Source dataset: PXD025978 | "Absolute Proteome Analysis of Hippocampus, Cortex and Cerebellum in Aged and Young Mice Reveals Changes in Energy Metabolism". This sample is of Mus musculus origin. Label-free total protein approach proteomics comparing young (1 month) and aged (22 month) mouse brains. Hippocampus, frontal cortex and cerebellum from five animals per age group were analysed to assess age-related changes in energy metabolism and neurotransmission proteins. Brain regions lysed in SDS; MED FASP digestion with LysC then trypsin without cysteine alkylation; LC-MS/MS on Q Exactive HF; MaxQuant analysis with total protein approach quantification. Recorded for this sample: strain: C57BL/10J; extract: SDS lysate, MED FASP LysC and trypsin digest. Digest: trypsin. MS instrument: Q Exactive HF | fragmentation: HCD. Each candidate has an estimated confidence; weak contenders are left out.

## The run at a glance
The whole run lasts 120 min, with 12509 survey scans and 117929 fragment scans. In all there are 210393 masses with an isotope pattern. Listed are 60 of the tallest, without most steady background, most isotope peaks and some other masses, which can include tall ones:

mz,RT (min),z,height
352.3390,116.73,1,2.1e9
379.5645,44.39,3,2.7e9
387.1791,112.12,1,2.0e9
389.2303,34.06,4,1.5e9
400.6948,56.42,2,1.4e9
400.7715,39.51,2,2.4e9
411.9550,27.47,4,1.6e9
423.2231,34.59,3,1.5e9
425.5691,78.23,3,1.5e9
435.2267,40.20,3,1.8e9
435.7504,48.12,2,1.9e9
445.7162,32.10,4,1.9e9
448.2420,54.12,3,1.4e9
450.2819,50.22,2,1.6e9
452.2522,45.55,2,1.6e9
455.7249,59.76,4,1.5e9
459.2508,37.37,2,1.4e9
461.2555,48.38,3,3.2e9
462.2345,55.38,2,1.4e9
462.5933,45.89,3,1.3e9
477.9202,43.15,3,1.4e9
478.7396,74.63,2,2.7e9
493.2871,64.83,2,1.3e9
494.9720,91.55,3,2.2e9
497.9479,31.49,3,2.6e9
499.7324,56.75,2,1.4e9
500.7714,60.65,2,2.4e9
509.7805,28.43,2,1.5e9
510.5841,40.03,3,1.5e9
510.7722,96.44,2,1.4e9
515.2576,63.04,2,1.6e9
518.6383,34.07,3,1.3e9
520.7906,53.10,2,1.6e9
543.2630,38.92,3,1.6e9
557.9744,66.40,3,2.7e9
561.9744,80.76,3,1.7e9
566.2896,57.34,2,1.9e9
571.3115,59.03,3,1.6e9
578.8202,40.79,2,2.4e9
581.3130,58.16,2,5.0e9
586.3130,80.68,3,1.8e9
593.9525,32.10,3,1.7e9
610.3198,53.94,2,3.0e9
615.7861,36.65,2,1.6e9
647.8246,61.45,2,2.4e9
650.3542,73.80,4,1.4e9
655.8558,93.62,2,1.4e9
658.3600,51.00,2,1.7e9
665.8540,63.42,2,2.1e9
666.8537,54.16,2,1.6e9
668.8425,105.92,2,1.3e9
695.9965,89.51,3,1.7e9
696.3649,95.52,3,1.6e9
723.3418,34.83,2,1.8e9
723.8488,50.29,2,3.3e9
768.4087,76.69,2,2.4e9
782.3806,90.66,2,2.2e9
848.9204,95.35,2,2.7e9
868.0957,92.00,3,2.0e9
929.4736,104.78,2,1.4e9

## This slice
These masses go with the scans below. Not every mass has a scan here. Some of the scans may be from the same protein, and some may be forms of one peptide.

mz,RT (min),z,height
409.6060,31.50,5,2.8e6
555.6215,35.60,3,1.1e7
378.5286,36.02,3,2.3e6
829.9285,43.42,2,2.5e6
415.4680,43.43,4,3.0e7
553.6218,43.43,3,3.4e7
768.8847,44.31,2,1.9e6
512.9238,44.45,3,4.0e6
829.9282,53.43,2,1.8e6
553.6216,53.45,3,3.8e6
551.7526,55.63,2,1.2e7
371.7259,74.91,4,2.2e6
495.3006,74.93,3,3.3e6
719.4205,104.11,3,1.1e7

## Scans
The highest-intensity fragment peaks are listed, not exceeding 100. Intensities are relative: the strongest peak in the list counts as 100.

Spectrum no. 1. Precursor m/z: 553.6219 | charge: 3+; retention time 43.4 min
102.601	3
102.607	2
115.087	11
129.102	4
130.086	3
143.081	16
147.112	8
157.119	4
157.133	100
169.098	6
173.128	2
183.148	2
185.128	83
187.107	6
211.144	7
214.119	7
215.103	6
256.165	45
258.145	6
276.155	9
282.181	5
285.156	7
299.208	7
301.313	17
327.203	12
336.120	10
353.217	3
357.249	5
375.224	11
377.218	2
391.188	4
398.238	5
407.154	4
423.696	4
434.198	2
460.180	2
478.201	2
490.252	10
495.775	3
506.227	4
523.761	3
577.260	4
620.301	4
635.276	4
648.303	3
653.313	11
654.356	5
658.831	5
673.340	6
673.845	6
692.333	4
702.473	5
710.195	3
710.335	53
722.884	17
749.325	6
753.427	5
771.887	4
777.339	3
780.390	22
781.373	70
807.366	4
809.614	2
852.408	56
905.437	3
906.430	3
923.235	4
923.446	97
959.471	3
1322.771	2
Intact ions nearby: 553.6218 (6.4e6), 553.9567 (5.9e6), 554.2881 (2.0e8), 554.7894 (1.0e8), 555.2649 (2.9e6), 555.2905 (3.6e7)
Call: VDVGRYTDVSTRYK (90%)
Source protein: Thioredoxin-related transmembrane protein 2 (Tmx2, Q9D710)
Peak annotations: 147.11 [y_1] | 654.36 [y_5] | 753.43 [y_6] | 377.22 [y_6(2+)] | 673.34 [y_11(2+)] | 722.88 [y_12(2+)] | 780.39 [y_13(2+)] | 215.10 [b_2] | 906.43 [b_8] | 129.10 [y_1-H2O] | 130.09 [y_1-NH3] | 771.89 [y_13-NH3(2+)] | 187.11 [a_2] | 673.85 [y_11(2+) isotope]
Likely also present: ALAAAGYDVEK/2 at m/z 554.29, with 185.13 [b_2] | 256.17 [b_3] | 276.16 [y_2] | 327.20 [b_4] | 375.22 [y_3] | 398.24 [b_5] | 490.25 [y_4] | 653.31 [y_5] | 710.34 [y_6] | 781.37 [y_7] | 852.41 [y_8] | 923.45 [y_9]

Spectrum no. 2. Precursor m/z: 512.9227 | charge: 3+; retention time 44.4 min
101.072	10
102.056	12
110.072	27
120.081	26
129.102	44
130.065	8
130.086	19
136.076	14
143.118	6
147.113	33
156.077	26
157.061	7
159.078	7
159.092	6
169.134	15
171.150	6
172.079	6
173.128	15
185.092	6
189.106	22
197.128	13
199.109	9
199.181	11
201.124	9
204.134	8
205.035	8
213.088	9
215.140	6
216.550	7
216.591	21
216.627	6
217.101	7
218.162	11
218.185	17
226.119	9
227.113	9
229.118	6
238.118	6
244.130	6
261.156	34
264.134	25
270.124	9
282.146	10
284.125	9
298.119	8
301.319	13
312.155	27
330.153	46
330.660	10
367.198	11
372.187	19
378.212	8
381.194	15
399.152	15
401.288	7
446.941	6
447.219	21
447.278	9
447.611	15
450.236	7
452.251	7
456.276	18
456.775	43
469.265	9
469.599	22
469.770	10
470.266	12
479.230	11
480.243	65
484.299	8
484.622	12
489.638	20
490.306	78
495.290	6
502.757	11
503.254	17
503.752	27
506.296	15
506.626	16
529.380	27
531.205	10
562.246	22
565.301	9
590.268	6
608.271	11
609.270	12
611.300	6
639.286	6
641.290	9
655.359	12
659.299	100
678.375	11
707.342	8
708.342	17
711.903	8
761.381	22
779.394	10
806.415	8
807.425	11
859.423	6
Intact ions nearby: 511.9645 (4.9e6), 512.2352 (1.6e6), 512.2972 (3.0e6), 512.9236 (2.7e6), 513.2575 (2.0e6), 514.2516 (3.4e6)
Call: PVDPAPTTVPDGENK (99%)
Source protein: Thioredoxin-related transmembrane protein 2 (Tmx2, Q9D710)
Peak annotations: 147.11 [y_1] | 261.16 [y_2] | 447.22 [y_4] | 562.25 [y_5] | 659.30 [y_6] | 330.15 [y_6(2+)] | 859.42 [y_8] | 197.13 [b_2] | 312.16 [b_3] | 480.24 [b_5] | 779.39 [b_8] | 129.10 [y_1-H2O] | 130.09 [y_1-NH3] | 244.13 [y_2-NH3] | 372.19 [y_3-H2O] | 641.29 [y_6-H2O] | 761.38 [b_8-H2O] | 169.13 [a_2] | 452.25 [a_5] | 284.13 [DPA internal] | 367.20 [PAPT internal] | 399.15 [PDGE internal] | 611.30 [PTTVPD internal] | 102.06 [imm(E)]

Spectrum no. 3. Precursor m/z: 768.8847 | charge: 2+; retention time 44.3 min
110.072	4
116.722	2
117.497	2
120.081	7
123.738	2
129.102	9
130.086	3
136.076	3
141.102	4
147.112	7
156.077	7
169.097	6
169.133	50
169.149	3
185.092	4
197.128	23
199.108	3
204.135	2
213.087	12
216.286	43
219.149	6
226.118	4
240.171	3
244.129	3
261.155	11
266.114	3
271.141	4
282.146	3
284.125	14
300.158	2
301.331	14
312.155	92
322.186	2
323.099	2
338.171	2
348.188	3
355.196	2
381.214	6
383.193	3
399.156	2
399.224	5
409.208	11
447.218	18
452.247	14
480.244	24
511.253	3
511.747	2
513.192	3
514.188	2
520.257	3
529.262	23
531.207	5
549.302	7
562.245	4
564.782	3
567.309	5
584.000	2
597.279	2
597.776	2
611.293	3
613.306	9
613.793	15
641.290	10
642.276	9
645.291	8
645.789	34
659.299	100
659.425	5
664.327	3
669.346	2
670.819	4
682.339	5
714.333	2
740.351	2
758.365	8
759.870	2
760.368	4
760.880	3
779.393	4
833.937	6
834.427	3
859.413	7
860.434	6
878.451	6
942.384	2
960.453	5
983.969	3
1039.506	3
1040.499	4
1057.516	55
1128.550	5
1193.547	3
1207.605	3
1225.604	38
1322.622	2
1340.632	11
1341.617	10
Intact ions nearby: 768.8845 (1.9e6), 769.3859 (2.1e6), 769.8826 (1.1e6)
The same neutral mass as scan 2, in a different charge state and at about the same time. Shared peaks include that scan's b_5, b_8, y_1, y_2, y_4, y_5, y_6 and y_8.
Call: PVDPAPTTVPDGENK (90%)
Source protein: Thioredoxin-related transmembrane protein 2 (Tmx2, Q9D710)
Peak annotations: 147.11 [y_1] | 261.16 [y_2] | 447.22 [y_4] | 562.25 [y_5] | 659.30 [y_6] | 758.37 [y_7] | 859.41 [y_8] | 960.45 [y_9] | 1057.52 [y_10] | 529.26 [y_10(2+)] | 1128.55 [y_11] | 564.78 [y_11(2+)] | 1225.60 [y_12] | 613.31 [y_12(2+)] | 1340.63 [y_13] | 670.82 [y_13(2+)] | 197.13 [b_2] | 312.16 [b_3] | 409.21 [b_4] | 480.24 [b_5] | 779.39 [b_8] | 129.10 [y_1-H2O] | 130.09 [y_1-NH3] | 244.13 [y_2-NH3] | 641.29 [y_6-H2O] | 642.28 [y_6-NH3] | 740.35 [y_7-H2O] | 1039.51 [y_10-H2O] | 520.26 [y_10-H2O(2+)] | 1322.62 [y_13-H2O] | 169.13 [a_2] | 381.21 [a_4] | 452.25 [a_5] | 759.87 [precursor-H2O(2+)] | 760.37 [precursor-NH3(2+)] | 141.10 [PA-CO internal] | 169.10 [PA internal] | 185.09 [DP-CO internal] | 199.11 [PT internal] | 213.09 [DP internal] | 284.13 [DPA internal] | 383.19 [VDPA internal] | 399.22 [PTTV internal] | 513.19 [PDGEN internal] | 567.31 [PAPTTV internal]

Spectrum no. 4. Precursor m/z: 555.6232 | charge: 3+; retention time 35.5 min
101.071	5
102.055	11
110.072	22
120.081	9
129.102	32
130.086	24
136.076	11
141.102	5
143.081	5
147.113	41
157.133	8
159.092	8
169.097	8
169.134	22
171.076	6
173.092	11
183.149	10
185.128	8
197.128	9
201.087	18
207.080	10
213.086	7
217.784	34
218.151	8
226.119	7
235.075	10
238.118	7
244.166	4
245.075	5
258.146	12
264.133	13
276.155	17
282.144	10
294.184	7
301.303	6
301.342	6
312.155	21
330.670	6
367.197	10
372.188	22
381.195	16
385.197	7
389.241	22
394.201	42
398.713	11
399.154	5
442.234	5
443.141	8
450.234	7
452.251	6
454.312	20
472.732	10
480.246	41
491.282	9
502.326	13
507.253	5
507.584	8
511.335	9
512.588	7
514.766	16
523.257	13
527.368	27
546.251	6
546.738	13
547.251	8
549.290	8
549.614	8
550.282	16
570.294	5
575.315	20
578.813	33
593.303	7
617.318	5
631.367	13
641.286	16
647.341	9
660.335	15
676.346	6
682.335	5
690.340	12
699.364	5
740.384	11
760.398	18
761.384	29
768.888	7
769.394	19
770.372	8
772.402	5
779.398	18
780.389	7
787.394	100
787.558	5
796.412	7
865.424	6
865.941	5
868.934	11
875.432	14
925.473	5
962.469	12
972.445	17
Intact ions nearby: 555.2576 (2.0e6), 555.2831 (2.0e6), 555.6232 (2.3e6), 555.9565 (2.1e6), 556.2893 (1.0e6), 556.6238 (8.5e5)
Against scan 3, the neutral mass is about 128.09 Da heavier. Recurring here: scan 3's b_2, b_3, b_5, b_8 and y_1. Moved by the same mass, divided by the ion's charge: scan 3's y_4 to 575.32 (y_5 here), y_5 to 690.34 (y_6 here), y_6 to 787.39 (y_7 here), y_10(2+) to 593.30 (y_11(2+) here).
Call: PVDPAPTTVPDGENKK (99%)
Source protein: Thioredoxin-related transmembrane protein 2 (Tmx2, Q9D710)
Peak annotations: 147.11 [y_1] | 575.32 [y_5] | 690.34 [y_6] | 787.39 [y_7] | 394.20 [y_7(2+)] | 593.30 [y_11(2+)] | 197.13 [b_2] | 312.16 [b_3] | 480.25 [b_5] | 779.40 [b_8] | 129.10 [y_1-H2O] | 130.09 [y_1-NH3] | 770.37 [y_7-NH3] | 385.20 [y_7-H2O(2+)] | 660.34 [b_7-H2O] | 761.38 [b_8-H2O] | 169.13 [a_2] | 452.25 [a_5] | 549.61 [precursor-H2O(3+)] | 367.20 [PAPT internal] | 372.19 [ENK internal] | 399.15 [PDGE internal] | 641.29 [PDGENK internal] | 102.06 [imm(E)]

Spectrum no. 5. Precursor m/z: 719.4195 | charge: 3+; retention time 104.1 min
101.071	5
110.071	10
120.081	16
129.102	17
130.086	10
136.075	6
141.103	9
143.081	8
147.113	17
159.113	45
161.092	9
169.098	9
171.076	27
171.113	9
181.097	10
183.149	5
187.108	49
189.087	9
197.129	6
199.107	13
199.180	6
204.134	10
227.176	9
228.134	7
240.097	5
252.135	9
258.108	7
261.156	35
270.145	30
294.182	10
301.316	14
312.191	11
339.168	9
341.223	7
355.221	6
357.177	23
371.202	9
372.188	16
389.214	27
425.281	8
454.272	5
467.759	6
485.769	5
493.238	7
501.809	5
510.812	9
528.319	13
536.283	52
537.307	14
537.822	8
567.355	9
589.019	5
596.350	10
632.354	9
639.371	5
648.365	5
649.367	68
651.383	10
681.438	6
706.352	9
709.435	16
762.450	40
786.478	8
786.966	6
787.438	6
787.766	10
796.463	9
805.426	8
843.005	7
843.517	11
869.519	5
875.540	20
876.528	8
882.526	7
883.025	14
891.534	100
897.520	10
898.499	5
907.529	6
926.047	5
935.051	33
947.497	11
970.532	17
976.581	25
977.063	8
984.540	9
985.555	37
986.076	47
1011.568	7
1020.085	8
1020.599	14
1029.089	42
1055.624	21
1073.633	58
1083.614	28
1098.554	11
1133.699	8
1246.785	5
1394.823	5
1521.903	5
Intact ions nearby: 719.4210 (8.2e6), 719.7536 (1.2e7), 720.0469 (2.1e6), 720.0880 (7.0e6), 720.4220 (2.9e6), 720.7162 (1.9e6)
Call: VSTSPLTRQLPTLILFQGGK (99%)
Source protein: Thioredoxin-related transmembrane protein 2 (Tmx2, Q9D710)
Peak annotations: 147.11 [y_1] | 204.13 [y_2] | 261.16 [y_3] | 389.21 [y_4] | 536.28 [y_5] | 649.37 [y_6] | 762.45 [y_7] | 875.54 [y_8] | 976.58 [y_9] | 1073.63 [y_10] | 843.01 [y_15(2+)] | 891.53 [y_16(2+)] | 935.05 [y_17(2+)] | 1029.09 [y_19(2+)] | 187.11 [b_2] | 970.53 [b_9] | 485.77 [b_9(2+)] | 1083.61 [b_10] | 977.06 [b_18(2+)] | 129.10 [y_1-H2O] | 130.09 [y_1-NH3] | 371.20 [y_4-H2O] | 372.19 [y_4-NH3] | 1055.62 [y_10-H2O] | 528.32 [y_10-H2O(2+)] | 882.53 [y_16-H2O(2+)] | 883.03 [y_16-NH3(2+)] | 926.05 [y_17-H2O(2+)] | 1020.09 [y_19-H2O(2+)] | 169.10 [b_2-H2O] | 270.15 [b_3-H2O] | 357.18 [b_4-H2O] | 632.35 [b_12-H2O(2+)] | 159.11 [a_2] | 161.09 [ST-CO internal] | 171.08 [ST-H2O internal] | 171.11 [PT-CO internal] | 181.10 [PT-H2O internal] | 189.09 [ST internal] | 199.11 [PT internal] | 199.18 [LI-CO internal] | 227.18 [LI internal] | 294.18 [PLT-H2O internal] | 312.19 [PLT internal] | 596.35 [PLTRQ internal] | 709.44 [PLTRQL internal] | 101.07 [imm(Q)] | 120.08 [imm(F)]

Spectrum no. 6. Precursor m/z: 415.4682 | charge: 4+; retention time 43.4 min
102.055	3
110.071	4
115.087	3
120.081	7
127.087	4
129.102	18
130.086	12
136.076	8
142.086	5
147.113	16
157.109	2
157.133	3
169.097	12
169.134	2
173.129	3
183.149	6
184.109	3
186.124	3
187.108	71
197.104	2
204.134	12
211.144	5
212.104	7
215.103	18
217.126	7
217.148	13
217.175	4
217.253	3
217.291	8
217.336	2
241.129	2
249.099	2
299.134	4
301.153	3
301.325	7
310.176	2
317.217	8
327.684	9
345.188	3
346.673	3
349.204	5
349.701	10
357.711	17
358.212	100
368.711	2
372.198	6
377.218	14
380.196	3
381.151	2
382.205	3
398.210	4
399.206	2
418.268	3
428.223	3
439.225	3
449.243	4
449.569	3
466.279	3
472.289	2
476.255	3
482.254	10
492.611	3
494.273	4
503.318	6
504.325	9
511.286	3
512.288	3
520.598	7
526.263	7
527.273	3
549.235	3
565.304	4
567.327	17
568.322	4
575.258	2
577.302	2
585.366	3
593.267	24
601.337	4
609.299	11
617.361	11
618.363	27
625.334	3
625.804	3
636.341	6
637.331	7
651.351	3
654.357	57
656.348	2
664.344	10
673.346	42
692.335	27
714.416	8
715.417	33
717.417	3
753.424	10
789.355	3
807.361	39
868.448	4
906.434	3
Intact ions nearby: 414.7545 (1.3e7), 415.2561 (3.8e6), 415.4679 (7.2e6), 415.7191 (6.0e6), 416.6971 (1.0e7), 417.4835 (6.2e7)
The same neutral mass as scan 1, at another charge and at about the same time. The peaks in common include that scan's b_2, b_8, y_1, y_5, y_6, y_6(2+) and y_11(2+).
Call: VDVGRYTDVSTRYK (99%)
Source protein: Thioredoxin-related transmembrane protein 2 (Tmx2, Q9D710)
Peak annotations: 147.11 [y_1] | 310.18 [y_2] | 466.28 [y_3] | 567.33 [y_4] | 654.36 [y_5] | 327.68 [y_5(2+)] | 753.42 [y_6] | 377.22 [y_6(2+)] | 868.45 [y_7] | 673.35 [y_11(2+)] | 482.25 [y_12(3+)] | 520.60 [y_13(3+)] | 215.10 [b_2] | 906.43 [b_8] | 129.10 [y_1-H2O] | 130.09 [y_1-NH3] | 636.34 [y_5-H2O] | 637.33 [y_5-NH3] | 476.26 [y_8-H2O(2+)] | 664.34 [y_11-H2O(2+)] | 187.11 [a_2] | 345.19 [STR internal] | 428.22 [DVGR internal] | 136.08 [imm(Y)]
Likely also present: LPNSVLGK/2 at m/z 414.25, with 204.13 [y_2] | 211.14 [b_2] | 317.22 [y_3] | 503.32 [y_5] | 511.29 [b_5] | 617.36 [y_6] | 714.42 [y_7]

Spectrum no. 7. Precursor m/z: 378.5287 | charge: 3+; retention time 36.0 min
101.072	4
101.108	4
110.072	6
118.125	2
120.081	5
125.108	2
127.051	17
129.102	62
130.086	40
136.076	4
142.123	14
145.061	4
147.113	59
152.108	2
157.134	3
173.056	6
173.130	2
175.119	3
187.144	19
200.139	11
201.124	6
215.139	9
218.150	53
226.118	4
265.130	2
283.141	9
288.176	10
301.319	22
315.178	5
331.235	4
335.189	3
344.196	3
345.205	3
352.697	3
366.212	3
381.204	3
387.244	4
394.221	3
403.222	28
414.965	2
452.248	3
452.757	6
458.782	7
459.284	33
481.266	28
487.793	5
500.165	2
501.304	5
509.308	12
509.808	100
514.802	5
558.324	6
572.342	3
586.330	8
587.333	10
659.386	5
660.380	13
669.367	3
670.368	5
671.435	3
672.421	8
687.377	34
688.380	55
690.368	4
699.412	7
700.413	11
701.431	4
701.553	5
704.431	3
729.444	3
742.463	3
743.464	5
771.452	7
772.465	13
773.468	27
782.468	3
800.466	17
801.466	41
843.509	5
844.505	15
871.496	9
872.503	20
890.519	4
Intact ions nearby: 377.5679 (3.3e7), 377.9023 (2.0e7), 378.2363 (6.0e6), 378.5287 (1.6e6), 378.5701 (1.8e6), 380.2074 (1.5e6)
Call: GDGVTEIRMR (85%)
Source protein: Trafficking protein particle complex subunit 3 (Trappc3, O55013)
Peak annotations: 175.12 [y_1] | 288.18 [y_4(2+)] | 352.70 [y_5(2+)] | 403.22 [y_6(2+)] | 452.76 [y_7(2+)] | 481.27 [y_8(2+)] | 173.06 [b_2] | 558.32 [y_4-NH3] | 145.06 [a_2]

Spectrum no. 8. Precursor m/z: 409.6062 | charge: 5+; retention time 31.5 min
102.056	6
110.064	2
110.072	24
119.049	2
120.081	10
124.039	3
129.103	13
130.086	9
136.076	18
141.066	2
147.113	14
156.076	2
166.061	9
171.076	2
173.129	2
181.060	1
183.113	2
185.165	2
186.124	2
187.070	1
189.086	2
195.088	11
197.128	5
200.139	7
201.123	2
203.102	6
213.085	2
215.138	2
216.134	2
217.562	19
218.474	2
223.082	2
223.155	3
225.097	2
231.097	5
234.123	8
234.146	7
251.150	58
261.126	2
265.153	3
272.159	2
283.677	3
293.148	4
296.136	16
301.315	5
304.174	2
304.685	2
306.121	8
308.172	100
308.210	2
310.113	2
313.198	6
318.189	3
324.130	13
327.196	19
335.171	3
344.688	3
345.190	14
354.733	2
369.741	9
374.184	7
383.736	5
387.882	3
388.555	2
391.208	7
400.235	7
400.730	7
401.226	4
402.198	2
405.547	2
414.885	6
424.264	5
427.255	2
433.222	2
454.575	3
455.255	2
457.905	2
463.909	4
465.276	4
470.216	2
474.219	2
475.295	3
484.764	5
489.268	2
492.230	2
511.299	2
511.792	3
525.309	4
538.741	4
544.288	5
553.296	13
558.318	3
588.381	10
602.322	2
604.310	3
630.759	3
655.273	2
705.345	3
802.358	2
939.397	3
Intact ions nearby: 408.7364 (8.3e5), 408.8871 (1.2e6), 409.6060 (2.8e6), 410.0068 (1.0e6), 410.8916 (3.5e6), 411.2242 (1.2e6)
Call: none found

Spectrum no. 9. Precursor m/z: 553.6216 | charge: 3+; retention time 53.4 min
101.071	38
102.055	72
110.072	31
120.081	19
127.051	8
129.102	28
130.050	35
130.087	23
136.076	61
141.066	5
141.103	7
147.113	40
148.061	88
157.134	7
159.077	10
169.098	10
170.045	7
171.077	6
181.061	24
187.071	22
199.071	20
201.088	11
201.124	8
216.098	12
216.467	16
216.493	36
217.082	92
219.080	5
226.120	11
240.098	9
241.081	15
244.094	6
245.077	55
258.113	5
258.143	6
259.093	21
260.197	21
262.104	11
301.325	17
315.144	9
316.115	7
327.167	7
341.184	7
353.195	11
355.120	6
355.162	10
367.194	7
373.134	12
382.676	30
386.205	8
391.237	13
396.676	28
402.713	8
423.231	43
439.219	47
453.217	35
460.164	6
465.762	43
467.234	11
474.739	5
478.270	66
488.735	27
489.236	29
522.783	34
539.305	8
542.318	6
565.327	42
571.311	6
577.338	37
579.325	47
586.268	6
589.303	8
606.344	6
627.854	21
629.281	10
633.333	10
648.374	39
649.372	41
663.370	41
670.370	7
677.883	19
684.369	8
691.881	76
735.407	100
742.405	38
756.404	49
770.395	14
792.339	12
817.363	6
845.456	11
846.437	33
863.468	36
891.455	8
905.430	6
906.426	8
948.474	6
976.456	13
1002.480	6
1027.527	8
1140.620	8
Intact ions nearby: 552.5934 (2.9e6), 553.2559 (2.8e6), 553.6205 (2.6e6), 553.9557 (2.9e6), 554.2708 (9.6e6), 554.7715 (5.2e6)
Call: FIRRIEDNLPAGEE (99%)
Source protein: Trafficking protein particle complex subunit 3 (Trappc3, O55013)
Peak annotations: 148.06 [y_1] | 465.76 [b_7(2+)] | 522.78 [b_8(2+)] | 579.33 [b_9(2+)] | 627.85 [b_10(2+)] | 663.37 [b_11(2+)] | 691.88 [b_12(2+)] | 756.40 [b_13(2+)] | 130.05 [y_1-H2O] | 259.09 [y_2-H2O] | 316.12 [y_3-H2O] | 1027.53 [b_8-NH3] | 1140.62 [b_9-NH3] | 226.12 [PAG internal] | 355.16 [PAGE internal] | 102.06 [imm(E)] | 120.08 [imm(F)]

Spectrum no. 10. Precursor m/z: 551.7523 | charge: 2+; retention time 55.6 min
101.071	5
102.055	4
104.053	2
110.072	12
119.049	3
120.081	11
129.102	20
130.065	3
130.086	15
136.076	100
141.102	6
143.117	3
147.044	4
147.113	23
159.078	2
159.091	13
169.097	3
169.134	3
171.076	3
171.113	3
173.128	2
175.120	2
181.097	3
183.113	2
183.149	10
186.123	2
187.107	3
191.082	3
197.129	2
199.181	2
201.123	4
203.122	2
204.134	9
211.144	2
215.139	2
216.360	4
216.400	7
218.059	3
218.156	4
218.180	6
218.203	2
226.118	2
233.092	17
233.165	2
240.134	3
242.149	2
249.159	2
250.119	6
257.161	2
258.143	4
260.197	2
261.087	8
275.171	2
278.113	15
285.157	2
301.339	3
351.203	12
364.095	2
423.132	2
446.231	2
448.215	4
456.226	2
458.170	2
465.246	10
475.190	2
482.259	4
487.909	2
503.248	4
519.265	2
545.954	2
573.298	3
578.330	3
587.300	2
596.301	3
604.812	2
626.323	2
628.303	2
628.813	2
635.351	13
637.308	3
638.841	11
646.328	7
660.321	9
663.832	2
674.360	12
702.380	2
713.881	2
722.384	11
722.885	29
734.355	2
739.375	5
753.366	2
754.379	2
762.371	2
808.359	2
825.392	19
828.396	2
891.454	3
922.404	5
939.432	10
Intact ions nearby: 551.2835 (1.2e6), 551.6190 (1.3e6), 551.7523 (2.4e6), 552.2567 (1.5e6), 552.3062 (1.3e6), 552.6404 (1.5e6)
Call: YNCSGLNFGK (99%)
Source protein: Thioredoxin-related transmembrane protein 2 (Tmx2, Q9D710)
Peak annotations: 147.11 [y_1] | 204.13 [y_2] | 351.20 [y_3] | 465.25 [y_4] | 578.33 [y_5] | 635.35 [y_6] | 722.38 [y_7] | 825.39 [y_8] | 939.43 [y_9] | 278.11 [b_2] | 129.10 [y_1-H2O] | 130.09 [y_1-NH3] | 186.12 [y_2-H2O] | 187.11 [y_2-NH3] | 448.22 [y_4-NH3] | 808.36 [y_8-NH3] | 922.40 [y_9-NH3] | 261.09 [b_2-NH3] | 364.10 [b_3-NH3] | 250.12 [a_2] | 143.12 [GL-CO internal] | 171.11 [GL internal] | 218.06 [NC internal] | 240.13 [SGL-H2O internal] | 258.14 [SGL internal] | 285.16 [GLN internal] | 120.08 [imm(F)] | 136.08 [imm(Y)]

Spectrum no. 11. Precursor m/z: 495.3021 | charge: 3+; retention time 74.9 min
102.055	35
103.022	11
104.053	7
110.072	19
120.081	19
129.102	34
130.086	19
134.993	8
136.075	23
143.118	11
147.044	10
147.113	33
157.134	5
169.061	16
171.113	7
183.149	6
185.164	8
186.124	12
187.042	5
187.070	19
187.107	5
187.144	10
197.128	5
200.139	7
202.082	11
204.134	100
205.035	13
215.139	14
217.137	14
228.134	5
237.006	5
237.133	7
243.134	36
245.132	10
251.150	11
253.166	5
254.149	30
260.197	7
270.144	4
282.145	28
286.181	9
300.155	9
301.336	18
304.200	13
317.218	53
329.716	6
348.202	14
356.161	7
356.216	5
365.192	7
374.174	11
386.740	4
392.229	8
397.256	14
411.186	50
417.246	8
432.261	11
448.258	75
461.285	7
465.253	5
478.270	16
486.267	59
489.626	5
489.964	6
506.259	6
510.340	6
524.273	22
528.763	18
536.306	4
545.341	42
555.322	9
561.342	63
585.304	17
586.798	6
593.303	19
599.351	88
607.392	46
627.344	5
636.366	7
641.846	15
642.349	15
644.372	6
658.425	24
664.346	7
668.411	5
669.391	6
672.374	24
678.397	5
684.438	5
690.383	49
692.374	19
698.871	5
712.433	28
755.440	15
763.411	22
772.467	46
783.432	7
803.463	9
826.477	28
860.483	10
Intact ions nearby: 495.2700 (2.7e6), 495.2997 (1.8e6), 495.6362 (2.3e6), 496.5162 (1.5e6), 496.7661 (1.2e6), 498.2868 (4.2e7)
Call: LRTDLLNIIREK (99%)
Source protein: Telomeric repeat-binding factor 2 (Terf2, O35144)
Peak annotations: 147.11 [y_1] | 432.26 [y_3] | 545.34 [y_4] | 658.43 [y_5] | 329.72 [y_5(2+)] | 772.47 [y_6] | 386.74 [y_6(2+)] | 186.12 [b_3(2+)] | 486.27 [b_4] | 599.35 [b_5] | 712.43 [b_6] | 826.48 [b_7] | 129.10 [y_1-H2O] | 130.09 [y_1-NH3] | 755.44 [y_6-NH3] | 253.17 [b_2-NH3] | 684.44 [a_6] | 489.63 [precursor-NH3(3+)] | 102.06 [imm(E)] | 489.96 [precursor-NH3(3+) isotope]
Likely also present: EGLEIMIGK/2 at m/z 495.27, with 187.07 [b_2] | 204.13 [y_2] | 300.16 [b_3] | 317.22 [y_3] | 448.26 [y_4] | 561.34 [y_5] | 690.38 [y_6]

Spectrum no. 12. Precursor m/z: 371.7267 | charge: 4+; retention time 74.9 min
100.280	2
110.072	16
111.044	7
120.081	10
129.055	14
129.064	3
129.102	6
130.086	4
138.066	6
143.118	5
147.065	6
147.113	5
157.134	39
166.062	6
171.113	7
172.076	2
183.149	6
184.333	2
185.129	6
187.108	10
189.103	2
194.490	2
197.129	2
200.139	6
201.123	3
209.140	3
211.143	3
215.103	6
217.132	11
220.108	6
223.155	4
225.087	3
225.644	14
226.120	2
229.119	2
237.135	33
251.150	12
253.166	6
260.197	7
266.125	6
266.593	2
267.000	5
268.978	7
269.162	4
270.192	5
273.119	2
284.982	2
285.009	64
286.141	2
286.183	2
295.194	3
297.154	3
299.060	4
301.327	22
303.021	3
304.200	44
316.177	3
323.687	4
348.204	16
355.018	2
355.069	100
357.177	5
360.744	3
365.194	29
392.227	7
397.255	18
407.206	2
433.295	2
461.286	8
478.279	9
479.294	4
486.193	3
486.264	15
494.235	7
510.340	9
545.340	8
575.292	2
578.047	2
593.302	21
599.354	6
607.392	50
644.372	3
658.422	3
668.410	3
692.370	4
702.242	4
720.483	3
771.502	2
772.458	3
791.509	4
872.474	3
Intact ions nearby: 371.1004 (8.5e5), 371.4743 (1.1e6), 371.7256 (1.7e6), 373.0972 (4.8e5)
Call: VHQLDVAIPLHLK isolated at M+1 (90%)
Peak annotations: 147.11 [y_1] | 260.20 [y_2] | 397.26 [y_3] | 510.34 [y_4] | 607.39 [y_5] | 304.20 [y_5(2+)] | 720.48 [y_6] | 360.74 [y_6(2+)] | 791.51 [y_7] | 237.14 [b_2] | 365.19 [b_3] | 478.28 [b_4] | 593.30 [b_5] | 297.15 [b_5(2+)] | 692.37 [b_6] | 129.10 [y_1-H2O] | 130.09 [y_1-NH3] | 575.29 [b_5-H2O] | 209.14 [a_2] | 286.14 [DVA internal] | 348.20 [PLH internal] | 357.18 [QLD internal] | 461.29 [IPLH internal] | 494.24 [HQLD internal] | 110.07 [imm(H)]

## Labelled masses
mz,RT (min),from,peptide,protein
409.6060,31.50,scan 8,unlabelled,-
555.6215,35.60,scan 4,PVDPAPTTVPDGENKK,Tmx2
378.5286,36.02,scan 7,GDGVTEIRMR,Trappc3
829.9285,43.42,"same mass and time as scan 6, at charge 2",VDVGRYTDVSTRYK,Tmx2
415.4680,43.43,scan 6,VDVGRYTDVSTRYK,Tmx2
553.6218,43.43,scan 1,VDVGRYTDVSTRYK,Tmx2
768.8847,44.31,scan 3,PVDPAPTTVPDGENK,Tmx2
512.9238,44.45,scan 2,PVDPAPTTVPDGENK,Tmx2
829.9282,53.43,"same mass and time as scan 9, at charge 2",FIRRIEDNLPAGEE,Trappc3
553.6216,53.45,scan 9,FIRRIEDNLPAGEE,Trappc3
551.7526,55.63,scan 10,YNCSGLNFGK,Tmx2
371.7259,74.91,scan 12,VHQLDVAIPLHLK isolated at M+1,-
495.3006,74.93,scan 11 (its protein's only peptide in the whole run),LRTDLLNIIREK,Terf2 (rests on one peptide)
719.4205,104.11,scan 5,VSTSPLTRQLPTLILFQGGK,Tmx2

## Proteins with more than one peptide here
- Scans 1, 2, 3, 4, 5, 6 and 10: 5 peptides of Thioredoxin-related transmembrane protein 2 (Tmx2, Q9D710). These scans cover residues 184-227 and 278-293 of its 295 residues.
- Scans 7 and 9: 2 peptides of Trafficking protein particle complex subunit 3 (Trappc3, O55013). These scans cover residues 157-180 of its 180 residues.